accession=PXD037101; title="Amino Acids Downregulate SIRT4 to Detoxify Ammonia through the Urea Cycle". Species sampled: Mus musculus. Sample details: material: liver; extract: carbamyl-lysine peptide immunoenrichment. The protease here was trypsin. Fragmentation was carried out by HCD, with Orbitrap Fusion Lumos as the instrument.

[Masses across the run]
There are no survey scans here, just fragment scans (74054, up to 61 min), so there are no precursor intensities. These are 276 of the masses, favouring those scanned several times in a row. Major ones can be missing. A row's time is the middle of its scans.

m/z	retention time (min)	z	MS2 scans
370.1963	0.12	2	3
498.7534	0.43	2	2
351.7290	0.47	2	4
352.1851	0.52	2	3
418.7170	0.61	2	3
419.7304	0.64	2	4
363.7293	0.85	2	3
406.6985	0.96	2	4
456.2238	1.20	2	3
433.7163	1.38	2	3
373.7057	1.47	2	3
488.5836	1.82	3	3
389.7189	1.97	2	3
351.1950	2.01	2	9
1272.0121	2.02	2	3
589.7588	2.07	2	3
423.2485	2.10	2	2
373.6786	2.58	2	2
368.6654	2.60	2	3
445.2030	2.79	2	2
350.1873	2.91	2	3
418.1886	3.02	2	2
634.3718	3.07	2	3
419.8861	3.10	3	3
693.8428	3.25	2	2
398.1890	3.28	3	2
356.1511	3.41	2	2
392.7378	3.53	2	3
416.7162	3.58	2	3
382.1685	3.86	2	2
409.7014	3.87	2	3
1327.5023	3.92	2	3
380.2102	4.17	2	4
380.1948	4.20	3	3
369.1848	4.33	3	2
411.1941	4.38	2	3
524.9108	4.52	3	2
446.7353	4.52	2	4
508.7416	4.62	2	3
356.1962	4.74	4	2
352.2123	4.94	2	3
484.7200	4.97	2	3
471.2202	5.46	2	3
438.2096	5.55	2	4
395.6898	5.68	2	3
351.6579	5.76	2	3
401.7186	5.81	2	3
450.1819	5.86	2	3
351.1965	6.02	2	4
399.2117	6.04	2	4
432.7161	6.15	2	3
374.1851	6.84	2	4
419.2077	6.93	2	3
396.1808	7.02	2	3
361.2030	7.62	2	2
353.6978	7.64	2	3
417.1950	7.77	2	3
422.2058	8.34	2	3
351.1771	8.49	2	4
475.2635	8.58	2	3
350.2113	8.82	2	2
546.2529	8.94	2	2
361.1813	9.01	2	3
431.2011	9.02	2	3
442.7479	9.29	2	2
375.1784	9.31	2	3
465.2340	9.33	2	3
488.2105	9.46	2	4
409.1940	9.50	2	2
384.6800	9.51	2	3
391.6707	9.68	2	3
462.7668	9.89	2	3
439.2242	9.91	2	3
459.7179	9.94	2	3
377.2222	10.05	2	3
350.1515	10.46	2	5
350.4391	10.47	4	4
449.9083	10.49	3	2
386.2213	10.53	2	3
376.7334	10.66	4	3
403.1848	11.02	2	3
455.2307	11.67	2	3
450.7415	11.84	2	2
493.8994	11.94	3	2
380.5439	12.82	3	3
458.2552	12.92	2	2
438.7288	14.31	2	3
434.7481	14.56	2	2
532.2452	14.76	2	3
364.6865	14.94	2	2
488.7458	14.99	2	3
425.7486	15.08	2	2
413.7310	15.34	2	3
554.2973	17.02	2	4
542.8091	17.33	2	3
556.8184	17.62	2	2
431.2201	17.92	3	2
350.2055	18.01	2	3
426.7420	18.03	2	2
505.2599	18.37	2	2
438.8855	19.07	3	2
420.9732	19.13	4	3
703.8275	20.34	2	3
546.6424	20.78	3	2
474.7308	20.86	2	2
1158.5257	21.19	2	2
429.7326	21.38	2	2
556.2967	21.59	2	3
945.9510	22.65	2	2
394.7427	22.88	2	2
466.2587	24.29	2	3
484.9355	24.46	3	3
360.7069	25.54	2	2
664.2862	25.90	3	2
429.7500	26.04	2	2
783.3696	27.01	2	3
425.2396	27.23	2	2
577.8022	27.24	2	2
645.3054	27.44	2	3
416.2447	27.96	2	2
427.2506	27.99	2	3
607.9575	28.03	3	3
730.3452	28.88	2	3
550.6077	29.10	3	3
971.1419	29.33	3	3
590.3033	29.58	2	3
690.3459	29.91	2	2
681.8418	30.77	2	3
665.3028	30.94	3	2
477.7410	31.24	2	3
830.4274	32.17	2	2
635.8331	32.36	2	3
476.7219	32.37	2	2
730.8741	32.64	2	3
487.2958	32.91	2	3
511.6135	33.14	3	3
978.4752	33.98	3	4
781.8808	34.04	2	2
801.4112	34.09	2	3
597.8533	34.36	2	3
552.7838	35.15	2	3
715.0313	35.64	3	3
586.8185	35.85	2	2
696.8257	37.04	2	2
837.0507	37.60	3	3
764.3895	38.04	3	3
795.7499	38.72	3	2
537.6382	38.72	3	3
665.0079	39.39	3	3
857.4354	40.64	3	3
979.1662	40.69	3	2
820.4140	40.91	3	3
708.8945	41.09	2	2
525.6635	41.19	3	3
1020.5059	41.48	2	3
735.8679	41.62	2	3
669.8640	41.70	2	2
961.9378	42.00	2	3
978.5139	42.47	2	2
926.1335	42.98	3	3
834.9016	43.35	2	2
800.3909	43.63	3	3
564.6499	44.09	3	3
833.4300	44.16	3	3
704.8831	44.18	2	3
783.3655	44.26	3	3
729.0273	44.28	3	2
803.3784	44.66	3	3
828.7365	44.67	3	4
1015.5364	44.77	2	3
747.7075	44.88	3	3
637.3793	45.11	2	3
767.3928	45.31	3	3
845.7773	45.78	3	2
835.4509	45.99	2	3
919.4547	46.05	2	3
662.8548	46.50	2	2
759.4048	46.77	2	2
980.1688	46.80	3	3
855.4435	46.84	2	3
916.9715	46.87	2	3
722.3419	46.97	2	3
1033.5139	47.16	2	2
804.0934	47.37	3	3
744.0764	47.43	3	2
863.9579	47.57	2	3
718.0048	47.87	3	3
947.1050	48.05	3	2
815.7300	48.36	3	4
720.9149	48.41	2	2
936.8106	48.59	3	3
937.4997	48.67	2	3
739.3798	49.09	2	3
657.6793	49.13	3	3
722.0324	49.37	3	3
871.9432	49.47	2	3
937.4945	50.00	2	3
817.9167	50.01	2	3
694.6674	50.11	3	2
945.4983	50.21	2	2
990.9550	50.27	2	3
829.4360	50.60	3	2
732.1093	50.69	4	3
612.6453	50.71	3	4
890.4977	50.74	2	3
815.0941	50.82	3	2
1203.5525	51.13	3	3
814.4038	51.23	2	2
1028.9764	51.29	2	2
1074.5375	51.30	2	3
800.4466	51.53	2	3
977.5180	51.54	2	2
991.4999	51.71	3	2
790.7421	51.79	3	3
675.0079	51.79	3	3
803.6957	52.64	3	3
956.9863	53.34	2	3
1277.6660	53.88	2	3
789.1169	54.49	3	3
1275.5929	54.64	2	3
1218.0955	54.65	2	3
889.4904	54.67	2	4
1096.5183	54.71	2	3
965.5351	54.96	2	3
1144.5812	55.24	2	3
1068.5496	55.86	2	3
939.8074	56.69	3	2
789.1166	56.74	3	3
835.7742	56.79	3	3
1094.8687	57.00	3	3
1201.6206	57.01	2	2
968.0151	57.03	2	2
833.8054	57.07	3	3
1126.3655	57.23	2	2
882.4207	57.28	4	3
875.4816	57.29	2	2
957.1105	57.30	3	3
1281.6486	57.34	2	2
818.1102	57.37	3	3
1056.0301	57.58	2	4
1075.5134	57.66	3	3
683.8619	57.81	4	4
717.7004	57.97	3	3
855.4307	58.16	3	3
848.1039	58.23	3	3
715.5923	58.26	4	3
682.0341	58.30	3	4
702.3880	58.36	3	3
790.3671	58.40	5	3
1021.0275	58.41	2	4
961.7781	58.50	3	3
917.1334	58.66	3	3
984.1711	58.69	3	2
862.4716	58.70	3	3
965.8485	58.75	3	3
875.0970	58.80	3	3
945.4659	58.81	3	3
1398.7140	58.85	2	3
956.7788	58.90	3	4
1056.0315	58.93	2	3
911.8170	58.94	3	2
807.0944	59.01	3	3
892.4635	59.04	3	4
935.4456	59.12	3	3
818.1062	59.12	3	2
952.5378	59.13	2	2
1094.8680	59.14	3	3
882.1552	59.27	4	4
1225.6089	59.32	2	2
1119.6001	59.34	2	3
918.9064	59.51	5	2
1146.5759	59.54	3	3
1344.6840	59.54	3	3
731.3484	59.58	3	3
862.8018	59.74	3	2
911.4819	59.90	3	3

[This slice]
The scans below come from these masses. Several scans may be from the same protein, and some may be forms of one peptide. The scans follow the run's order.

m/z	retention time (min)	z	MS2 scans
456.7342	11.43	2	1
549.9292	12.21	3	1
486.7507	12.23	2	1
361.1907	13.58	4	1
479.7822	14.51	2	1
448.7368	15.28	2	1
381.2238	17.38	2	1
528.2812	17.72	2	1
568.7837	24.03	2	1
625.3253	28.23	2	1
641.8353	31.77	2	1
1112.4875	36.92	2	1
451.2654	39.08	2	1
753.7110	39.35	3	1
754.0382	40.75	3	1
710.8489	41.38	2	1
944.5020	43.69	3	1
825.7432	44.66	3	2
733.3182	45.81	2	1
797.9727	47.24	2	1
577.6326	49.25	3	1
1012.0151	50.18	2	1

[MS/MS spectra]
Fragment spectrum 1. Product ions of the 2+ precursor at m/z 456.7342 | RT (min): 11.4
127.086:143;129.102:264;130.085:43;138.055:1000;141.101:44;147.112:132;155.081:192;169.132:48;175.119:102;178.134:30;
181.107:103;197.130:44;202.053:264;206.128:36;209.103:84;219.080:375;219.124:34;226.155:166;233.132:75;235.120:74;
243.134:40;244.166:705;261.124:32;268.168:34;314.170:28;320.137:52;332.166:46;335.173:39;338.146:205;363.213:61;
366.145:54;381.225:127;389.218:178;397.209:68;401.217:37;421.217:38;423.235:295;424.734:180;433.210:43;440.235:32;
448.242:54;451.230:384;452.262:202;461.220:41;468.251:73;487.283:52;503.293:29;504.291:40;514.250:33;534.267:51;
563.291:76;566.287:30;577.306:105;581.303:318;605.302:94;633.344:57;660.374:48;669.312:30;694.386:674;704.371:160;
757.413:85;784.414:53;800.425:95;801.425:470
Putative peptide: AM(ox)LEAHPK
P(correct): 99%
From: L-gulonolactone oxidase (Gulo, P58710)
Peak annotations: 147.112 [y1+]; 244.166 [y2+]; 381.225 [y3+]; 452.262 [y4+]; 581.303 [y5+]; 694.386 [y6+]; 421.217 [y7++]; 219.080 [b2+]; 332.166 [b3+]; 669.312 [b6+]; 129.102 [y1-H2O+]; 130.085 [y1-NH3+]; 226.155 [y2-H2O+]; 363.213 [y3-H2O+]; 563.291 [y5-H2O+]; 389.218 [y7-CH4SO++]; 155.081 [b2-CH4SO+]; 268.168 [b3-CH4SO+]; 397.209 [b4-CH4SO+]; 605.302 [b6-CH4SO+]; 424.734 [prec-CH4SO++]; 314.170 [int LEA]; 320.137 [int EAH-H2O]; 338.146 [int EAH]; 451.230 [int LEAH]

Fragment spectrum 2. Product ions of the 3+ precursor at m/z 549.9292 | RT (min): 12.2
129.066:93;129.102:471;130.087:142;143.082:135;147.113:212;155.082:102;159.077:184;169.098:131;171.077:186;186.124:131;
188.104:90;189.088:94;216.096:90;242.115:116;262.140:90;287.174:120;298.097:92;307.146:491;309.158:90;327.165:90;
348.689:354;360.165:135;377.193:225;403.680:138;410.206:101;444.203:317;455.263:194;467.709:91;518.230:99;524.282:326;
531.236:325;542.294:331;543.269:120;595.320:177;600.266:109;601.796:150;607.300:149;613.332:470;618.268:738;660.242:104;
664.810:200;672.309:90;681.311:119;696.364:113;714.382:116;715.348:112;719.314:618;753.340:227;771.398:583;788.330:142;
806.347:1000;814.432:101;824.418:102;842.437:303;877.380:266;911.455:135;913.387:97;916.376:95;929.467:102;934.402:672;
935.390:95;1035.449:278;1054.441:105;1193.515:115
Putative peptide: KGTPASATGASTSSHC(cam)K
P(correct): 99%
From: Treacle protein (Tcof1, O08784)
Peak annotations: 147.113 [y1+]; 307.146 [y2+]; 444.203 [y3+]; 531.236 [y4+]; 618.268 [y5+]; 719.314 [y6+]; 360.165 [y6++]; 806.347 [y7+]; 403.680 [y7++]; 877.380 [y8+]; 934.402 [y9+]; 467.709 [y9++]; 1035.449 [y10+]; 518.230 [y10++]; 1193.515 [y12+]; 681.311 [y14++]; 186.124 [b2+]; 287.174 [b3+]; 455.263 [b5+]; 542.294 [b6+]; 613.332 [b7+]; 714.382 [b8+]; 771.398 [b9+]; 842.437 [b10+]; 929.467 [b11+]; 129.102 [y1-H2O+]; 130.087 [y1-NH3+]; 600.266 [y5-H2O+]; 788.330 [y7-H2O+]; 672.309 [y14-H2O++]; 169.098 [b2-NH3+]; 524.282 [b6-H2O+]; 595.320 [b7-H2O+]; 696.364 [b8-H2O+]; 348.689 [b8-H2O++]; 824.418 [b10-H2O+]; 911.455 [b11-H2O+]; 129.066 [int GA]; 159.077 [int GT]; 171.077 [int ST-H2O]; 189.088 [int ST]; 216.096 [int GAS]; 298.097 [int HC(cam)]; 327.165 [int GTPA]

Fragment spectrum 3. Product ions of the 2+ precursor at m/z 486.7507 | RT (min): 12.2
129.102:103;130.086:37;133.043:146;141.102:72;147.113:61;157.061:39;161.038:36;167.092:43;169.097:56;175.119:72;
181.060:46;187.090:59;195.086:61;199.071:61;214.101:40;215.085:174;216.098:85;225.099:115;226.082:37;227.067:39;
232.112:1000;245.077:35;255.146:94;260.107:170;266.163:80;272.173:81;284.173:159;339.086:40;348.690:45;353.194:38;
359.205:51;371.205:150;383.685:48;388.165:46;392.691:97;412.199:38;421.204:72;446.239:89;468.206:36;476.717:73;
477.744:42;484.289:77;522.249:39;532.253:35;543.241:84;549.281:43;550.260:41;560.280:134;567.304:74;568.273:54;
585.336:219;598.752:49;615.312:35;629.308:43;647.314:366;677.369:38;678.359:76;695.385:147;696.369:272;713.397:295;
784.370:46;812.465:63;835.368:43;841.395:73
Putative peptide: C(cam)VQTLSHK
P(correct): 99%
From: Apolipoprotein A-V (Apoa5, Q8C7G5)
Peak annotations: 147.113 [y1+]; 284.173 [y2+]; 371.205 [y3+]; 484.289 [y4+]; 585.336 [y5+]; 713.397 [y6+]; 812.465 [y7+]; 260.107 [b2+]; 388.165 [b3+]; 129.102 [y1-H2O+]; 130.086 [y1-NH3+]; 266.163 [y2-H2O+]; 353.194 [y3-H2O+]; 695.385 [y6-H2O+]; 696.369 [y6-NH3+]; 348.690 [y6-NH3++]; 133.043 [a1+]; 232.112 [a2+]; 477.744 [prec-H2O++]; 225.099 [int SH]

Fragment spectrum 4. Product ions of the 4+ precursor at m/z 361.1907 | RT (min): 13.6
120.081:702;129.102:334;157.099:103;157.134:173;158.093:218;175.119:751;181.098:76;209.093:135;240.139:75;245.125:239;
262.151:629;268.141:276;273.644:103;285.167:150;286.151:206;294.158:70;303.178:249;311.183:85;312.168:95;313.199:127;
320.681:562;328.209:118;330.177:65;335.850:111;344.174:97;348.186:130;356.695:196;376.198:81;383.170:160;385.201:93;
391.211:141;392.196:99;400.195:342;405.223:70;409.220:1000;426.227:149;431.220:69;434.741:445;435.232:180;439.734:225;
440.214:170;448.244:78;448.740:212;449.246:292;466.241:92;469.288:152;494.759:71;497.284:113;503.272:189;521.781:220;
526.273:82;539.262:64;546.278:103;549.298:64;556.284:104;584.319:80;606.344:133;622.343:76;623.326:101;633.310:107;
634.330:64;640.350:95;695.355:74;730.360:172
Putative peptide: QRN(deam)GVRPSHFSR
P(correct): 95%
From: Small ribosomal subunit protein eS19 (Rps19, Q9CZX8)
Peak annotations: 175.119 [y1+]; 262.151 [y2+]; 409.220 [y3+]; 546.278 [y4+]; 273.644 [y4++]; 633.310 [y5+]; 730.360 [y6+]; 521.781 [y9++]; 348.186 [y9+++]; 285.167 [b2+]; 400.195 [b3+]; 556.284 [b5+]; 356.695 [b6++]; 405.223 [b7++]; 448.740 [b8++]; 158.093 [y1-NH3+]; 245.125 [y2-NH3+]; 391.211 [y3-H2O+]; 392.196 [y3-NH3+]; 268.141 [b2-NH3+]; 383.170 [b3-NH3+]; 539.262 [b5-NH3+]; 695.355 [b6-NH3+]; 439.734 [b8-H2O++]; 313.199 [int GVR]; 120.081 [immonium F]

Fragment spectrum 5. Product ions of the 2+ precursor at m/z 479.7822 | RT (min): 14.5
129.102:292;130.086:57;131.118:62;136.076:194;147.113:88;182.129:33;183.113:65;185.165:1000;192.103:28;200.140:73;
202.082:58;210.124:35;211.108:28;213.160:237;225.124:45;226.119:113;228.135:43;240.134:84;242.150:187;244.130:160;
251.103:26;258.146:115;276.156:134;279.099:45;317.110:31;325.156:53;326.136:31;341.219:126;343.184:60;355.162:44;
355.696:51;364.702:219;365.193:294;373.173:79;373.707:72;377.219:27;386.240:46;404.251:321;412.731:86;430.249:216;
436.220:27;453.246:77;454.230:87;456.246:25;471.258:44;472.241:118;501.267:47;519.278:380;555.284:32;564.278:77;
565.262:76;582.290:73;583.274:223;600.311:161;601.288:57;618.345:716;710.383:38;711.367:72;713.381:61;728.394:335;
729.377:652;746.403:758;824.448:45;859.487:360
Putative peptide: VLQVDKEK
P(correct): 99%
From: L-gulonolactone oxidase (Gulo, P58710)
Peak annotations: 147.113 [y1+]; 276.156 [y2+]; 404.251 [y3+]; 519.278 [y4+]; 618.345 [y5+]; 746.403 [y6+]; 373.707 [y6++]; 859.487 [y7+]; 430.249 [y7++]; 213.160 [b2+]; 341.219 [b3+]; 129.102 [y1-H2O+]; 130.086 [y1-NH3+]; 258.146 [y2-H2O+]; 386.240 [y3-H2O+]; 501.267 [y4-H2O+]; 728.394 [y6-H2O+]; 729.377 [y6-NH3+]; 364.702 [y6-H2O++]; 365.193 [y6-NH3++]; 185.165 [a2+]; 200.140 [int QV-CO]; 228.135 [int QV]; 242.150 [int LQ]; 244.130 [int DK]; 355.162 [int DKE-H2O]; 373.173 [int DKE]; 456.246 [int LQVD]; 471.258 [int QVDK]; 472.241 [int VDKE]

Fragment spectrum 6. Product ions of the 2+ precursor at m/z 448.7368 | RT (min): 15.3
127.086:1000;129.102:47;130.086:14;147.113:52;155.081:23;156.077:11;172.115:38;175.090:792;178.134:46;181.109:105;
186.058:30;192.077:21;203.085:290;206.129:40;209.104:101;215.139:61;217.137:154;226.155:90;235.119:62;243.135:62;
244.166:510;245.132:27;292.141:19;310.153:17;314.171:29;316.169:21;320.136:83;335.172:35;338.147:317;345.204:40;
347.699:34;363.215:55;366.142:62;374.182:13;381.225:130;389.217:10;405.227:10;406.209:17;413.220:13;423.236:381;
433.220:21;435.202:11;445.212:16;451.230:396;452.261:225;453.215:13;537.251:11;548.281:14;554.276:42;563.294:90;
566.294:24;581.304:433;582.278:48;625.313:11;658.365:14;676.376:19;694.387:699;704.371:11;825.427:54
Compared with scan 1, the neutral mass is about 15.99 Da lighter. Recurring here: that scan's y1+, y2+, y3+, y4+, y5+ and y6+. Moved by the same mass, divided by the ion's charge: scan 1's b2+ to 203.085, b3+ to 316.169, y7++ to 413.220.
Putative peptide: AMLEAHPK
P(correct): 99%
From: L-gulonolactone oxidase (Gulo, P58710)
Peak annotations: 147.113 [y1+]; 244.166 [y2+]; 381.225 [y3+]; 452.261 [y4+]; 581.304 [y5+]; 694.387 [y6+]; 347.699 [y6++]; 825.427 [y7+]; 413.220 [y7++]; 203.085 [b2+]; 316.169 [b3+]; 445.212 [b4+]; 129.102 [y1-H2O+]; 130.086 [y1-NH3+]; 226.155 [y2-H2O+]; 363.215 [y3-H2O+]; 563.294 [y5-H2O+]; 676.376 [y6-H2O+]; 175.090 [a2+]; 181.109 [int AH-CO]; 209.104 [int AH]; 215.139 [int LE-CO]; 217.137 [int ML-CO]; 235.119 [int HP]; 243.135 [int LE]; 245.132 [int ML]; 314.171 [int LEA]; 320.136 [int EAH-H2O]; 338.147 [int EAH]; 435.202 [int EAHP]; 451.230 [int LEAH]

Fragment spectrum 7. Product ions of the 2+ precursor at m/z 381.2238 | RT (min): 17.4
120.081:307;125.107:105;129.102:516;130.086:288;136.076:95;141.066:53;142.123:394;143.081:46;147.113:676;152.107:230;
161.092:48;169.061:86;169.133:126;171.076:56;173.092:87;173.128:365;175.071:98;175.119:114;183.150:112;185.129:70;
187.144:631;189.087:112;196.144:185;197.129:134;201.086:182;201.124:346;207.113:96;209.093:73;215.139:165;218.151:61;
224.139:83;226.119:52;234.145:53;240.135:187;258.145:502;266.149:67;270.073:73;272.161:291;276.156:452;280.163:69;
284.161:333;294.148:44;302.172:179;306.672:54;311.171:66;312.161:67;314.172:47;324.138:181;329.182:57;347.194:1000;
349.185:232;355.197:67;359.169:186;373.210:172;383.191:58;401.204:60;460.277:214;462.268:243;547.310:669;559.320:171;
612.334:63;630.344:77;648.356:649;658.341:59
Putative peptide: LTSIAEK
P(correct): 99%
From: Histidine ammonia-lyase (Hal, P35492) (or a close relative)
Peak annotations: 147.113 [y1+]; 276.156 [y2+]; 347.194 [y3+]; 460.277 [y4+]; 547.310 [y5+]; 648.356 [y6+]; 215.139 [b2+]; 302.172 [b3+]; 129.102 [y1-H2O+]; 130.086 [y1-NH3+]; 258.145 [y2-H2O+]; 329.182 [y3-H2O+]; 630.344 [y6-H2O+]; 197.129 [b2-H2O+]; 284.161 [b3-H2O+]; 187.144 [a2+]; 161.092 [int TS-CO]; 171.076 [int TS-H2O]; 173.092 [int AE-CO]; 173.128 [int SI-CO]; 185.129 [int IA]; 189.087 [int TS]; 201.086 [int AE]; 201.124 [int SI]; 272.161 [int SIA]; 314.172 [int IAE]; 373.210 [int TSIA]; 401.204 [int SIAE]

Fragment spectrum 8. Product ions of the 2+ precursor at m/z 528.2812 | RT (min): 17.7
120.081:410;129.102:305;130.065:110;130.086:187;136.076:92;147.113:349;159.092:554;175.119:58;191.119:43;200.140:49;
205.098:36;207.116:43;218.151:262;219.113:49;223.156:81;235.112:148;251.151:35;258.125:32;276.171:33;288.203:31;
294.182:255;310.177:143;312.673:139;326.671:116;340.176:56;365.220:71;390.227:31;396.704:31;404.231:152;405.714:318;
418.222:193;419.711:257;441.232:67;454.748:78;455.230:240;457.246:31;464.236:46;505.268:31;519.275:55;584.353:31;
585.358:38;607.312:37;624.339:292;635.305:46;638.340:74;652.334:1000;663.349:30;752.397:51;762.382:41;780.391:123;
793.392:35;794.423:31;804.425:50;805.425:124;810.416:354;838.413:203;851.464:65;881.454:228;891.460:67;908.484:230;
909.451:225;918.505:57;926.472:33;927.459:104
Putative peptide: FGGRPHWAK
P(correct): 99%
From: L-gulonolactone oxidase (Gulo, P58710)
Peak annotations: 147.113 [y1+]; 218.151 [y2+]; 404.231 [y3+]; 638.340 [y5+]; 851.464 [y7+]; 908.484 [y8+]; 454.748 [y8++]; 205.098 [b2+]; 418.222 [b4+]; 652.334 [b6+]; 326.671 [b6++]; 838.413 [b7+]; 419.711 [b7++]; 909.451 [b8+]; 455.230 [b8++]; 129.102 [y1-H2O+]; 130.086 [y1-NH3+]; 200.140 [y2-H2O+]; 891.460 [y8-NH3+]; 635.305 [b6-NH3+]; 390.227 [a4+]; 624.339 [a6+]; 810.416 [a7+]; 881.454 [a8+]; 519.275 [prec-H2O++]; 258.125 [int WA]; 120.081 [immonium F]; 159.092 [immonium W]

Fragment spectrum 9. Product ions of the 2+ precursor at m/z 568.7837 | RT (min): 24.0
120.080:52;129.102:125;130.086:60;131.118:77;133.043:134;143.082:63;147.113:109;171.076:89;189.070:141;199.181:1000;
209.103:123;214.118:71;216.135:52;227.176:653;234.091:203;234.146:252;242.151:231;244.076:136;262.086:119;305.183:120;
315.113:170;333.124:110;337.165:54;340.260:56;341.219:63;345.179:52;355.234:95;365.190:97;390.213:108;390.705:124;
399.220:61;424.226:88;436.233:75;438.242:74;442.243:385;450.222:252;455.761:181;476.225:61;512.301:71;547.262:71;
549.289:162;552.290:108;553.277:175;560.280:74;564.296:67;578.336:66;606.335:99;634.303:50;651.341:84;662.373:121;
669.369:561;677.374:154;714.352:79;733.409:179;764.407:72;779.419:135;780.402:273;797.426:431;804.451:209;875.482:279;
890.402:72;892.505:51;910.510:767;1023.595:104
Putative peptide: C(cam)TAAALVSESK
P(correct): 99%
From: Histidine ammonia-lyase (Hal, P35492)
Peak annotations: 147.113 [y1+]; 234.146 [y2+]; 450.222 [y4+]; 549.289 [y5+]; 662.373 [y6+]; 733.409 [y7+]; 804.451 [y8+]; 875.482 [y9+]; 438.242 [y9++]; 262.086 [b2+]; 333.124 [b3+]; 129.102 [y1-H2O+]; 130.086 [y1-NH3+]; 216.135 [y2-H2O+]; 345.179 [y3-H2O+]; 244.076 [b2-H2O+]; 315.113 [b3-H2O+]; 133.043 [a1+]; 234.091 [a2+]; 560.280 [prec-NH3++]; 214.118 [int AAA]; 355.234 [int AALV]

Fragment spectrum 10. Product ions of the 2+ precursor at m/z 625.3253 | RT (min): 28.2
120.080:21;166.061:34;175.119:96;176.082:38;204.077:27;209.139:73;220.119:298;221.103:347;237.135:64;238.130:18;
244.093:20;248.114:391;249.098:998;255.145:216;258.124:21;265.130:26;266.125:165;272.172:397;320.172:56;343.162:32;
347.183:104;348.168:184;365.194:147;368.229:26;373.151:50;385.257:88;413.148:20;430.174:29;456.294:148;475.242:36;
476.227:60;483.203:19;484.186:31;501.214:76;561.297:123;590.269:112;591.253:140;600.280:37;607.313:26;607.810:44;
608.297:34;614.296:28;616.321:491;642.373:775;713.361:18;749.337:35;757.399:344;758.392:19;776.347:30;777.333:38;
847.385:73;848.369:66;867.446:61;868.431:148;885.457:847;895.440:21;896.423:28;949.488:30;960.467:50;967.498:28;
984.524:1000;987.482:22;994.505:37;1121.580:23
Putative peptide: QHVQDWAIPR
P(correct): 99%
From: L-gulonolactone oxidase (Gulo, P58710)
Peak annotations: 175.119 [y1+]; 272.172 [y2+]; 385.257 [y3+]; 456.294 [y4+]; 642.373 [y5+]; 757.399 [y6+]; 885.457 [y7+]; 984.524 [y8+]; 1121.580 [y9+]; 561.297 [y9++]; 266.125 [b2+]; 365.194 [b3+]; 255.145 [y2-NH3+]; 368.229 [y3-NH3+]; 867.446 [y7-H2O+]; 868.431 [y7-NH3+]; 967.498 [y8-NH3+]; 248.114 [b2-H2O+]; 249.098 [b2-NH3+]; 347.183 [b3-H2O+]; 348.168 [b3-NH3+]; 475.242 [b4-H2O+]; 476.227 [b4-NH3+]; 590.269 [b5-H2O+]; 591.253 [b5-NH3+]; 776.347 [b6-H2O+]; 777.333 [b6-NH3+]; 847.385 [b7-H2O+]; 848.369 [b7-NH3+]; 960.467 [b8-H2O+]; 238.130 [a2+]; 616.321 [prec-H2O++]; 209.139 [int HV-CO]; 237.135 [int HV]; 244.093 [int QD]; 258.124 [int WA]; 343.162 [int VQD]; 373.151 [int DWA]; 430.174 [int QDW]

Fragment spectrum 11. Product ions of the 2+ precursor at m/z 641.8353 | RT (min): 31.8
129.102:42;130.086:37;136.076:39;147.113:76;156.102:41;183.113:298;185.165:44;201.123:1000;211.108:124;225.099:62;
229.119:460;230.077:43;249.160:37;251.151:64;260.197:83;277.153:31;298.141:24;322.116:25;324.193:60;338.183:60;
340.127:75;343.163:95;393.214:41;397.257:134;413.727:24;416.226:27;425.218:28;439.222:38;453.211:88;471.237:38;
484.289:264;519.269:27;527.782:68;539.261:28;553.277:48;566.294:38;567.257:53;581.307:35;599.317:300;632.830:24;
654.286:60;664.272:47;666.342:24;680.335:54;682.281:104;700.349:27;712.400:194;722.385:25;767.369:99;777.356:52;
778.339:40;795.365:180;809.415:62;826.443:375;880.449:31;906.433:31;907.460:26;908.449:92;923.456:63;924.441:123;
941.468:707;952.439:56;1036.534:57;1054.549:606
Putative peptide: EVLDNLDSHLK
P(correct): 99%
From: L-gulonolactone oxidase (Gulo, P58710)
Peak annotations: 147.113 [y1+]; 260.197 [y2+]; 397.257 [y3+]; 484.289 [y4+]; 599.317 [y5+]; 712.400 [y6+]; 826.443 [y7+]; 413.727 [y7++]; 941.468 [y8+]; 471.237 [y8++]; 1054.549 [y9+]; 527.782 [y9++]; 229.119 [b2+]; 129.102 [y1-H2O+]; 130.086 [y1-NH3+]; 581.307 [y5-H2O+]; 809.415 [y7-NH3+]; 923.456 [y8-H2O+]; 924.441 [y8-NH3+]; 519.269 [y9-NH3++]; 211.108 [b2-H2O+]; 324.193 [b3-H2O+]; 439.222 [b4-H2O+]; 666.342 [b6-H2O+]; 201.123 [a2+]; 632.830 [prec-H2O++]; 225.099 [int SH]; 230.077 [int DN]; 251.151 [int HL]; 322.116 [int DSH-H2O]; 338.183 [int SHL]; 340.127 [int DSH]; 343.163 [int LDN]; 453.211 [int LDSH]

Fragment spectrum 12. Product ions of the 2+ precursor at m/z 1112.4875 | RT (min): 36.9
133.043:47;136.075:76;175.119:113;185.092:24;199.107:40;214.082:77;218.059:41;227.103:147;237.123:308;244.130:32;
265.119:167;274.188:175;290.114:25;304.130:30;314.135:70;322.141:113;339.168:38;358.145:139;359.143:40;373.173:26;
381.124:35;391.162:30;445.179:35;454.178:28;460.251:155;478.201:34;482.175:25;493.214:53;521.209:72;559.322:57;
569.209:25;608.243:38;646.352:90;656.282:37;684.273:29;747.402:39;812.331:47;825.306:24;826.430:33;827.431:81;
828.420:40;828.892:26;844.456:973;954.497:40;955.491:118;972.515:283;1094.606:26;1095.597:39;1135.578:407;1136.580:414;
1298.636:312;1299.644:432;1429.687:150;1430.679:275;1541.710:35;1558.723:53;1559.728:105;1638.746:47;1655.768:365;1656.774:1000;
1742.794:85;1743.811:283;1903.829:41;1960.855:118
Putative peptide: TYGC(cam)SPEMYYQPTSVGEVR
P(correct): 99%
From: L-gulonolactone oxidase (Gulo, P58710)
Peak annotations: 175.119 [y1+]; 274.188 [y2+]; 460.251 [y4+]; 559.322 [y5+]; 646.352 [y6+]; 747.402 [y7+]; 844.456 [y8+]; 972.515 [y9+]; 1135.578 [y10+]; 1298.636 [y11+]; 1429.687 [y12+]; 1558.723 [y13+]; 1655.768 [y14+]; 1742.794 [y15+]; 265.119 [b2+]; 322.141 [b3+]; 482.175 [b4+]; 569.209 [b5+]; 827.431 [y8-NH3+]; 954.497 [y9-H2O+]; 955.491 [y9-NH3+]; 1541.710 [y13-NH3+]; 1638.746 [y14-NH3+]; 304.130 [b3-H2O+]; 237.123 [a2+]; 454.178 [a4+]; 185.092 [int SP]; 199.107 [int PT]; 218.059 [int GC(cam)]; 227.103 [int PE]; 244.130 [int SVG]; 314.135 [int SPE]; 358.145 [int PEM]; 373.173 [int SVGE]; 381.124 [int YGC(cam)]; 445.179 [int SPEM]; 521.209 [int PEMY]; 684.273 [int PEMYY]; 812.331 [int PEMYYQ]; 133.043 [immonium C(cam)]; 136.075 [immonium Y]; 1136.580 [y10+ 13C]; 1299.644 [y11+ 13C]

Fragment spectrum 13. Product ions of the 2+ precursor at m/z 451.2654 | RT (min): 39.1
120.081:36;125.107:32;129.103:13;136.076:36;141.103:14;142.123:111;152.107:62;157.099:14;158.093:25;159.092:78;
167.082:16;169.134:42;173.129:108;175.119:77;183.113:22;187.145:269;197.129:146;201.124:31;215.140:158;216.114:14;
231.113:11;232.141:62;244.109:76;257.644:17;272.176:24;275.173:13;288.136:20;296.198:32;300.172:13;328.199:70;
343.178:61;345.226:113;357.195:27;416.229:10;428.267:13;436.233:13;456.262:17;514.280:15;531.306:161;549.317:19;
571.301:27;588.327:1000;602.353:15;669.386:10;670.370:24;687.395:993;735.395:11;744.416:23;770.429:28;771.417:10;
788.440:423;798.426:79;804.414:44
Putative peptide: LTVGWLGR
P(correct): 99%
From: Histidine ammonia-lyase (Hal, P35492)
Peak annotations: 175.119 [y1+]; 232.141 [y2+]; 345.226 [y3+]; 531.306 [y4+]; 588.327 [y5+]; 687.395 [y6+]; 788.440 [y7+]; 215.140 [b2+]; 158.093 [y1-NH3+]; 328.199 [y3-NH3+]; 514.280 [y4-NH3+]; 257.644 [y4-NH3++]; 571.301 [y5-NH3+]; 670.370 [y6-NH3+]; 770.429 [y7-H2O+]; 771.417 [y7-NH3+]; 197.129 [b2-H2O+]; 296.198 [b3-H2O+]; 187.145 [a2+]; 129.103 [int VG-CO]; 157.099 [int VG]; 173.129 [int TV-CO]; 183.113 [int TV-H2O]; 201.124 [int TV]; 216.114 [int GW-CO]; 244.109 [int GW]; 272.176 [int WL-CO]; 300.172 [int WL]; 343.178 [int VGW]; 357.195 [int GWL]; 456.262 [int VGWL]; 159.092 [immonium W]

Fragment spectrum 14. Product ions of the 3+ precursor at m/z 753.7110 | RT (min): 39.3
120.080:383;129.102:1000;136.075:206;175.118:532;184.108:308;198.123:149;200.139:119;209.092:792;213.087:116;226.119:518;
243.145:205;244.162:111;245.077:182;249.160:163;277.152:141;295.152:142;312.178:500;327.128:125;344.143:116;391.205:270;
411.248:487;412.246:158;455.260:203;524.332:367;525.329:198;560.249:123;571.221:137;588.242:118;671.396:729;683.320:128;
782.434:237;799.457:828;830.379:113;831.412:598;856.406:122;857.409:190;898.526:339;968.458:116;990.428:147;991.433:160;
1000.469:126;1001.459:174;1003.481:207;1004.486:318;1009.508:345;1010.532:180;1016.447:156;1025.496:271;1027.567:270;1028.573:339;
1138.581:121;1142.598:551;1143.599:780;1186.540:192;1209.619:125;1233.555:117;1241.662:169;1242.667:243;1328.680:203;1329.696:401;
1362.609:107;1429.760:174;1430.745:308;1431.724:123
Putative peptide: NKPDNGGFTSVDEVQFLVHR
P(correct): 98%
From: Histidine ammonia-lyase (Hal, P35492)
Peak annotations: 175.118 [y1+]; 312.178 [y2+]; 411.248 [y3+]; 524.332 [y4+]; 671.396 [y5+]; 799.457 [y6+]; 898.526 [y7+]; 1027.567 [y8+]; 1142.598 [y9+]; 1241.662 [y10+]; 1328.680 [y11+]; 1429.760 [y12+]; 243.145 [b2+]; 683.320 [b7+]; 830.379 [b8+]; 295.152 [y2-NH3+]; 782.434 [y6-NH3+]; 1010.532 [y8-NH3+]; 1000.469 [y18-NH3++]; 226.119 [b2-NH3+]; 213.087 [int PD]; 245.077 [int DE]; 327.128 [int PDN]; 344.143 [int VDE]; 588.242 [int PDNGGF]; 120.080 [immonium F]; 1028.573 [y8+ 13C]; 1143.599 [y9+ 13C]; 1242.667 [y10+ 13C]

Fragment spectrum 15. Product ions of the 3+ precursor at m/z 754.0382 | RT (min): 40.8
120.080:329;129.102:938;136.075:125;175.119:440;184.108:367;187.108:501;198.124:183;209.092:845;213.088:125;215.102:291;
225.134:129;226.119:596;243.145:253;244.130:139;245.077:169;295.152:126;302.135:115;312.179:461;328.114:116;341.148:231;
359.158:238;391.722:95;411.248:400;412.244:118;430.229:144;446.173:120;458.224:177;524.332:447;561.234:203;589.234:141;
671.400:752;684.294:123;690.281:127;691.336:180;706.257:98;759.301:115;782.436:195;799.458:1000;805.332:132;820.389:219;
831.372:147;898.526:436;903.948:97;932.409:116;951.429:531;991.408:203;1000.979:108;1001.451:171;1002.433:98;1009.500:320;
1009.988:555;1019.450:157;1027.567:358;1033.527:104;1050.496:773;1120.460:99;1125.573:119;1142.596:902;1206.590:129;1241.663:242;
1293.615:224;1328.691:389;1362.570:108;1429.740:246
Compared with scan 14, this peptide measures about 0.98 Da heavier. Shared peaks include scan 14's y5+, y6+, y7+, y8+, y9+, y10+, y11+ and y12+. Shifted by that mass: scan 14's b7+ to 684.294, b8+ to 831.372.
Putative peptide: NKPDN(deam)GGFTSVDEVQFLVHR
P(correct): 85%
From: Histidine ammonia-lyase (Hal, P35492)
Peak annotations: 175.119 [y1+]; 312.179 [y2+]; 411.248 [y3+]; 524.332 [y4+]; 671.400 [y5+]; 799.458 [y6+]; 898.526 [y7+]; 1027.567 [y8+]; 1142.596 [y9+]; 1241.663 [y10+]; 1328.691 [y11+]; 1429.740 [y12+]; 1009.500 [y18++]; 243.145 [b2+]; 684.294 [b7+]; 831.372 [b8+]; 932.409 [b9+]; 1019.450 [b10+]; 1362.570 [b13+]; 295.152 [y2-NH3+]; 782.436 [y6-NH3+]; 391.722 [y6-NH3++]; 1125.573 [y9-NH3+]; 1000.979 [y18-NH3++]; 225.134 [b2-H2O+]; 226.119 [b2-NH3+]; 187.108 [int SV]; 213.088 [int PD]; 215.102 [int VD]; 245.077 [int DE]; 302.135 [int SVD]; 328.114 [int PDN(deam)]; 120.080 [immonium F]

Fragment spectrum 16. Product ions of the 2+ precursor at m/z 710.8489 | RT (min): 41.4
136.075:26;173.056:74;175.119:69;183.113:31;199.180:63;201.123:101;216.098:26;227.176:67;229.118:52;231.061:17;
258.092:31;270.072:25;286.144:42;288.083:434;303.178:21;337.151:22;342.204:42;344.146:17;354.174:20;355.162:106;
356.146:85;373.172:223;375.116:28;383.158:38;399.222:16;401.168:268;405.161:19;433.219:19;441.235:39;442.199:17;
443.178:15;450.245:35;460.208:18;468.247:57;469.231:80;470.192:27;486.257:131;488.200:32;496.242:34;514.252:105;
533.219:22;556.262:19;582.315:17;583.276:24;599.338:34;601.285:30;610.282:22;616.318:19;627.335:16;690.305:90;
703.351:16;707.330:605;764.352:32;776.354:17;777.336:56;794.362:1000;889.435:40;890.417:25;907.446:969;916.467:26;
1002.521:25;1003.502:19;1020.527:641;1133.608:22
Putative peptide: GDDILLSPC(cam)FQR
P(correct): 99%
From: L-gulonolactone oxidase (Gulo, P58710)
Peak annotations: 175.119 [y1+]; 303.178 [y2+]; 450.245 [y3+]; 610.282 [y4+]; 707.330 [y5+]; 794.362 [y6+]; 907.446 [y7+]; 1020.527 [y8+]; 1133.608 [y9+]; 173.056 [b2+]; 288.083 [b3+]; 401.168 [b4+]; 514.252 [b5+]; 627.335 [b6+]; 433.219 [y3-NH3+]; 690.305 [y5-NH3+]; 776.354 [y6-H2O+]; 777.336 [y6-NH3+]; 889.435 [y7-H2O+]; 890.417 [y7-NH3+]; 1002.521 [y8-H2O+]; 1003.502 [y8-NH3+]; 616.318 [y10-NH3++]; 270.072 [b3-H2O+]; 383.158 [b4-H2O+]; 496.242 [b5-H2O+]; 373.172 [a4+]; 486.257 [a5+]; 599.338 [a6+]; 183.113 [int LS-H2O]; 199.180 [int IL-CO]; 201.123 [int LS]; 227.176 [int IL]; 229.118 [int DI]; 231.061 [int DD]; 258.092 [int PC(cam)]; 342.204 [int DIL]; 344.146 [int DDI]; 405.161 [int PC(cam)F]; 533.219 [int PC(cam)FQ]

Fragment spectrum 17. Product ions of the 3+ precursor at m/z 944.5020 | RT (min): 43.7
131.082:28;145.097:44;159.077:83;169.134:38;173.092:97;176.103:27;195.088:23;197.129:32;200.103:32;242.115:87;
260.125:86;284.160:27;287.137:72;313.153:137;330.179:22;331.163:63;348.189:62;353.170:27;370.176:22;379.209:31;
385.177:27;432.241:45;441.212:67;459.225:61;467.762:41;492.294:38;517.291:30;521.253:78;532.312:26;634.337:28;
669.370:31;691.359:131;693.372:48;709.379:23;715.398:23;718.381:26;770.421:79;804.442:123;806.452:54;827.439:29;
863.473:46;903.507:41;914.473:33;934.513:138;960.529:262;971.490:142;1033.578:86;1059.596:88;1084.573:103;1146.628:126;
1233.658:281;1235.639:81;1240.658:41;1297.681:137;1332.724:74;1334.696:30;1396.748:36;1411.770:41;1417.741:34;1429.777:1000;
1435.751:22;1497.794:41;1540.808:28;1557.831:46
Putative peptide: HGLALSNLGAVSDVTVGGVIGSGTHNTGIK
P(correct): 99%
From: L-gulonolactone oxidase (Gulo, P58710)
Peak annotations: 532.312 [y5+]; 669.370 [y6+]; 770.421 [y7+]; 827.439 [y8+]; 914.473 [y9+]; 971.490 [y10+]; 1084.573 [y11+]; 1240.658 [y13+]; 1297.681 [y14+]; 1396.748 [y15+]; 1497.794 [y16+]; 195.088 [b2+]; 379.209 [b4+]; 492.294 [b5+]; 693.372 [b7+]; 806.452 [b8+]; 863.473 [b9+]; 432.241 [b9++]; 934.513 [b10+]; 467.762 [b10++]; 1033.578 [b11+]; 517.291 [b11++]; 1235.639 [b13+]; 1334.696 [b14+]; 1435.751 [b15+]; 718.381 [b15++]; 1417.741 [b15-H2O+]; 709.379 [b15-H2O++]

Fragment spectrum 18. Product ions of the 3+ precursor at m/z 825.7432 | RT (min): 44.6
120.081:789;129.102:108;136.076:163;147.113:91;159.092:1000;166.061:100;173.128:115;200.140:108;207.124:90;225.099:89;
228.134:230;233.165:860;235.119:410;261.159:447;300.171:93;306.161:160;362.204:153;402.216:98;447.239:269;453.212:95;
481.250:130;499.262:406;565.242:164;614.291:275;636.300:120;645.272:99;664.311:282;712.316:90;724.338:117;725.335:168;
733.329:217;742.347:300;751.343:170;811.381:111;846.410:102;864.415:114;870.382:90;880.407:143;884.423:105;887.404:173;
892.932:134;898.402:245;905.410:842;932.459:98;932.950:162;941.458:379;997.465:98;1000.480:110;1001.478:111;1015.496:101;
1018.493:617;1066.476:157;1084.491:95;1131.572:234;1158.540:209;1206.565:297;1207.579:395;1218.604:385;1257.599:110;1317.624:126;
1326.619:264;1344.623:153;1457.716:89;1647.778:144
Putative peptide: FLWFPHSENVSIIYQDHTNK
P(correct): 99%
From: L-gulonolactone oxidase (Gulo, P58710)
Peak annotations: 147.113 [y1+]; 362.204 [y3+]; 499.262 [y4+]; 614.291 [y5+]; 742.347 [y6+]; 905.410 [y7+]; 453.212 [y7++]; 1018.493 [y8+]; 1131.572 [y9+]; 1218.604 [y10+]; 1647.778 [y14+]; 892.932 [y15++]; 941.458 [y16++]; 261.159 [b2+]; 447.239 [b3+]; 1158.540 [b9+]; 1257.599 [b10+]; 1344.623 [b11+]; 1457.716 [b12+]; 129.102 [y1-H2O+]; 481.250 [y4-H2O+]; 724.338 [y6-H2O+]; 887.404 [y7-H2O+]; 1000.480 [y8-H2O+]; 1001.478 [y8-NH3+]; 884.423 [y15-NH3++]; 932.459 [y16-H2O++]; 932.950 [y16-NH3++]; 1326.619 [b11-H2O+]; 664.311 [b11-NH3++]; 233.165 [a2+]; 207.124 [int PH-CO]; 225.099 [int HS]; 235.119 [int PH]; 300.171 [int LW]; 120.081 [immonium F]; 136.076 [immonium Y]; 159.092 [immonium W]

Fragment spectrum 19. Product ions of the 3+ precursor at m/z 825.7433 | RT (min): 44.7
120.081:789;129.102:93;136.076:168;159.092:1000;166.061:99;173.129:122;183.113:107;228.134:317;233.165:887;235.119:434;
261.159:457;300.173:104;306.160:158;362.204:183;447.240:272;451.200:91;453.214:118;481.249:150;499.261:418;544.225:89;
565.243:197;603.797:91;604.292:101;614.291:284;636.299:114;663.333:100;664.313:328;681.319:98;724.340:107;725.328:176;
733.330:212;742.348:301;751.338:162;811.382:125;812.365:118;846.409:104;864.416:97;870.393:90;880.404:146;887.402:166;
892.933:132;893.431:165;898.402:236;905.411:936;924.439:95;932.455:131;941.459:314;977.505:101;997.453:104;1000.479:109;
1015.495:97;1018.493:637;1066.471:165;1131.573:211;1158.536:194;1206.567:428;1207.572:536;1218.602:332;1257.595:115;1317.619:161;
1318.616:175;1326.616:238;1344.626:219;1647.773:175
Same precursor as scan 18 and at about the same time. Shared peaks include that scan's y7+, y7++, y8+, y9+, y10+, y14+, y15++ and y16++.
Putative peptide: FLWFPHSENVSIIYQDHTNK
P(correct): 99%
From: L-gulonolactone oxidase (Gulo, P58710)
Peak annotations: 362.204 [y3+]; 499.261 [y4+]; 614.291 [y5+]; 742.348 [y6+]; 905.411 [y7+]; 453.214 [y7++]; 1018.493 [y8+]; 1131.573 [y9+]; 1218.602 [y10+]; 1647.773 [y14+]; 892.933 [y15++]; 941.459 [y16++]; 261.159 [b2+]; 447.240 [b3+]; 1158.536 [b9+]; 1257.595 [b10+]; 1344.626 [b11+]; 129.102 [y1-H2O+]; 481.249 [y4-H2O+]; 724.340 [y6-H2O+]; 725.328 [y6-NH3+]; 887.402 [y7-H2O+]; 1000.479 [y8-H2O+]; 932.455 [y16-H2O++]; 1326.616 [b11-H2O+]; 664.313 [b11-NH3++]; 233.165 [a2+]; 235.119 [int PH]; 300.173 [int LW]; 120.081 [immonium F]; 136.076 [immonium Y]; 159.092 [immonium W]; 893.431 [y15++ 13C]

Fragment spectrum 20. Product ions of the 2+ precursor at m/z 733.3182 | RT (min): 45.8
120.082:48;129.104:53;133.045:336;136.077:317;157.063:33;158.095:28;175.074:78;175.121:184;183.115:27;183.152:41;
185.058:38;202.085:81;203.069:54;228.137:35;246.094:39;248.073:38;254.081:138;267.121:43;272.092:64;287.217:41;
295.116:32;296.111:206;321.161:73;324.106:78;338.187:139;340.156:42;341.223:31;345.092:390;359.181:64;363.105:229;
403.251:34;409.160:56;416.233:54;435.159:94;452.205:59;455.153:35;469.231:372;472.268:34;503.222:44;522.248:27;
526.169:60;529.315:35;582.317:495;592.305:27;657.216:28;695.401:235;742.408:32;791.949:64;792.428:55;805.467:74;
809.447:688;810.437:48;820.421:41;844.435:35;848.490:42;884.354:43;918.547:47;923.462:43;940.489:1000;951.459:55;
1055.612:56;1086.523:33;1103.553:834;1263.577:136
Putative peptide: DSC(cam)YMNIIMYR
P(correct): 99%
From: L-gulonolactone oxidase (Gulo, P58710)
Peak annotations: 175.121 [y1+]; 338.187 [y2+]; 469.231 [y3+]; 582.317 [y4+]; 695.401 [y5+]; 809.447 [y6+]; 940.489 [y7+]; 1103.553 [y8+]; 1263.577 [y9+]; 203.069 [b2+]; 363.105 [b3+]; 526.169 [b4+]; 657.216 [b5+]; 158.095 [y1-NH3+]; 321.161 [y2-NH3+]; 452.205 [y3-NH3+]; 923.462 [y7-NH3+]; 1086.523 [y8-NH3+]; 185.058 [b2-H2O+]; 345.092 [b3-H2O+]; 175.074 [a2+]; 228.137 [int NI]; 246.094 [int MN]; 248.073 [int SC(cam)]; 267.121 [int YM-CO]; 295.116 [int YM]; 296.111 [int C(cam)Y-CO]; 324.106 [int C(cam)Y]; 341.223 [int NII]; 359.181 [int MNI]; 409.160 [int YMN]; 472.268 [int MNII]; 522.248 [int YMNI]; 133.045 [immonium C(cam)]; 136.077 [immonium Y]

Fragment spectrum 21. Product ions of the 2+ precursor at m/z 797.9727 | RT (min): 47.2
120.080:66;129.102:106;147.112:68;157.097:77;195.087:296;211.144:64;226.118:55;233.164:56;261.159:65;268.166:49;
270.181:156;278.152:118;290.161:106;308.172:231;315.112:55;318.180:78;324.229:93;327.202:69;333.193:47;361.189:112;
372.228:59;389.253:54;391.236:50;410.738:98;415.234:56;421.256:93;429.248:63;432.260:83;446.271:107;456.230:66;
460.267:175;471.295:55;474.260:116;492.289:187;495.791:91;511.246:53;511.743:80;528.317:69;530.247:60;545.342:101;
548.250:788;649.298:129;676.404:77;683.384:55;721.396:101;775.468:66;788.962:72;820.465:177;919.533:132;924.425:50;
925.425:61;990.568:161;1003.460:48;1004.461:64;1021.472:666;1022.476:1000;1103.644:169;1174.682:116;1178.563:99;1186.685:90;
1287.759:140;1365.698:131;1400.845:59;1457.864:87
Putative peptide: HGILATQVVALTLMK
P(correct): 99%
From: L-gulonolactone oxidase (Gulo, P58710)
Peak annotations: 147.112 [y1+]; 278.152 [y2+]; 391.236 [y3+]; 676.404 [y6+]; 775.468 [y7+]; 1174.682 [y11+]; 1287.759 [y12+]; 1400.845 [y13+]; 1457.864 [y14+]; 195.087 [b2+]; 308.172 [b3+]; 421.256 [b4+]; 492.289 [b5+]; 721.396 [b7+]; 820.465 [b8+]; 410.738 [b8++]; 919.533 [b9+]; 460.267 [b9++]; 990.568 [b10+]; 495.791 [b10++]; 1103.644 [b11+]; 129.102 [y1-H2O+]; 290.161 [b3-H2O+]; 1186.685 [b12-H2O+]; 788.962 [prec-H2O++]; 327.202 [int QVV]
Likely interfering peptide: GVLFGVPGAFTPGC(cam)SK, 2+, precursor 797.41. Ions: 157.097 [b2+]; 270.181 [b3+]; 548.250 [y5+]; 649.298 [y6+]; 924.425 [y9+]; 1021.472 [y10+]

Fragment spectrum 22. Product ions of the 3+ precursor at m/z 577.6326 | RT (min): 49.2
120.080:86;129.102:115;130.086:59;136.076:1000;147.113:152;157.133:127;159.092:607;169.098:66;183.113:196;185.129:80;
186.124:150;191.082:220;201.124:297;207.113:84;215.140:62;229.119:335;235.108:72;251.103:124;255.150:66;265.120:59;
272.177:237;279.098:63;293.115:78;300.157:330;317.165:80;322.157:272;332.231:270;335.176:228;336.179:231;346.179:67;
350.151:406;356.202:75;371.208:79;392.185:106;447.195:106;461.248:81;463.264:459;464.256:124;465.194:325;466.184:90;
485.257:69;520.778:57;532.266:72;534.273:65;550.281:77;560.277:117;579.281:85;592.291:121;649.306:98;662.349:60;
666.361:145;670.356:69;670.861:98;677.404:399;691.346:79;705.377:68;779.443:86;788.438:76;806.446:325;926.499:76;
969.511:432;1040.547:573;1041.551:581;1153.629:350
Putative peptide: LDYWLAYETIMK(cam)K
P(correct): 90%
From: L-gulonolactone oxidase (Gulo, P58710)
Peak annotations: 147.113 [y1+]; 332.231 [y2+]; 677.404 [y5+]; 806.446 [y6+]; 969.511 [y7+]; 485.257 [y7++]; 1040.547 [y8+]; 520.778 [y8++]; 1153.629 [y9+]; 670.356 [y10++]; 229.119 [b2+]; 392.185 [b3+]; 691.346 [b5+]; 129.102 [y1-H2O+]; 130.086 [y1-NH3+]; 788.438 [y6-H2O+]; 201.124 [a2+]; 157.133 [int LA-CO]; 185.129 [int LA]; 207.113 [int AY-CO]; 215.140 [int TI]; 235.108 [int AY]; 251.103 [int DY-CO]; 265.120 [int YE-CO]; 279.098 [int DY]; 293.115 [int YE]; 317.165 [int MK(cam)]; 322.157 [int YW-CO]; 346.179 [int TIM]; 350.151 [int YW]; 371.208 [int WLA]; 534.273 [int YWLA]; 136.076 [immonium Y]; 159.092 [immonium W]; 670.861 [y10++ 13C]; 1041.551 [y8+ 13C]

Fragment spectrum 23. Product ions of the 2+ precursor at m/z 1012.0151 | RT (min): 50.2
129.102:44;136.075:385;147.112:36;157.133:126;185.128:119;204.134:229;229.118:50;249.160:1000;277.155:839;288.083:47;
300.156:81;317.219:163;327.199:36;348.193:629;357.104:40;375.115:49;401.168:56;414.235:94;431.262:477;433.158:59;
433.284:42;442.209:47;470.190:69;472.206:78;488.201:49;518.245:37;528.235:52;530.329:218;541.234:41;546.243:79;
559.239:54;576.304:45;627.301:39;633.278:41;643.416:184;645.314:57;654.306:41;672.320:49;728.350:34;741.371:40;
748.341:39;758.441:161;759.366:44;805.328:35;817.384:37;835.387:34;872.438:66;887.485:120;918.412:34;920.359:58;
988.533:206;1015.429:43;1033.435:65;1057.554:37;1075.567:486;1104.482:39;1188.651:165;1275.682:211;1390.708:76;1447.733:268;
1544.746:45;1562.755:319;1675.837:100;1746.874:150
Putative peptide: YIALDGDSLSTEDLVNLGK
P(correct): 99%
From: Histidine ammonia-lyase (Hal, P35492)
Peak annotations: 147.112 [y1+]; 204.134 [y2+]; 317.219 [y3+]; 431.262 [y4+]; 530.329 [y5+]; 643.416 [y6+]; 758.441 [y7+]; 887.485 [y8+]; 988.533 [y9+]; 1075.567 [y10+]; 1188.651 [y11+]; 1275.682 [y12+]; 1390.708 [y13+]; 1447.733 [y14+]; 1562.755 [y15+]; 1675.837 [y16+]; 1746.874 [y17+]; 277.155 [b2+]; 348.193 [b3+]; 576.304 [b5+]; 835.387 [b8+]; 129.102 [y1-H2O+]; 414.235 [y4-NH3+]; 1057.554 [y10-H2O+]; 1544.746 [y15-H2O+]; 817.384 [b8-H2O+]; 249.160 [a2+]; 157.133 [int IA-CO]; 185.128 [int IA]; 229.118 [int LD]; 288.083 [int DGD]; 300.156 [int ALD]; 375.115 [int DGDS]; 401.168 [int LDGD]; 433.158 [int STED]; 136.075 [immonium Y]

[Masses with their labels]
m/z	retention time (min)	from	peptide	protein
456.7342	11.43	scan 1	AM(ox)LEAHPK	Gulo
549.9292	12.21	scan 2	KGTPASATGASTSSHC(cam)K	Tcof1
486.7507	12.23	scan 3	C(cam)VQTLSHK	Apoa5
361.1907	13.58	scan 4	QRN(deam)GVRPSHFSR	Rps19
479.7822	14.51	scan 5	VLQVDKEK	Gulo
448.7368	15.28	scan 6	AMLEAHPK	Gulo
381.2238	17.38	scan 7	LTSIAEK	Hal (or a close relative)
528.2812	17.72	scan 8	FGGRPHWAK	Gulo
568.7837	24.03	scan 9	C(cam)TAAALVSESK	Hal
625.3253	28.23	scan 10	QHVQDWAIPR	Gulo
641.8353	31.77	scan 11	EVLDNLDSHLK	Gulo
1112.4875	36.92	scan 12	TYGC(cam)SPEMYYQPTSVGEVR	Gulo
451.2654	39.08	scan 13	LTVGWLGR	Hal
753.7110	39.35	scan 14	NKPDNGGFTSVDEVQFLVHR	Hal
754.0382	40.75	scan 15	NKPDN(deam)GGFTSVDEVQFLVHR	Hal
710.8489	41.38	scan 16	GDDILLSPC(cam)FQR	Gulo
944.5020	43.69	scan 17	HGLALSNLGAVSDVTVGGVIGSGTHNTGIK	Gulo
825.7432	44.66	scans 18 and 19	FLWFPHSENVSIIYQDHTNK	Gulo
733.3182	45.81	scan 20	DSC(cam)YMNIIMYR	Gulo
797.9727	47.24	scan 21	HGILATQVVALTLMK	Gulo
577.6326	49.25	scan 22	LDYWLAYETIMK(cam)K	Gulo
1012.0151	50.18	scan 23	YIALDGDSLSTEDLVNLGK	Hal

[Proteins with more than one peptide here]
- Scans 1, 5, 6, 8, 10, 11, 12, 16, 17, 18, 19, 20, 21 and 22: 12 peptides of L-gulonolactone oxidase (Gulo, P58710). These scans cover residues 16-34, 75-82, 103-147, 201-211, 218-237, 304-313, 325-332, 346-368 and 377-398 of its 440 residues.
- Scans 7, 9, 13, 14, 15 and 23: 5 peptides of Histidine ammonia-lyase (Hal, P35492). These scans cover residues 22-29, 38-57, 113-131, 138-144 and 501-511 of its 657 residues. 1 of the peptides could also come from a close relative.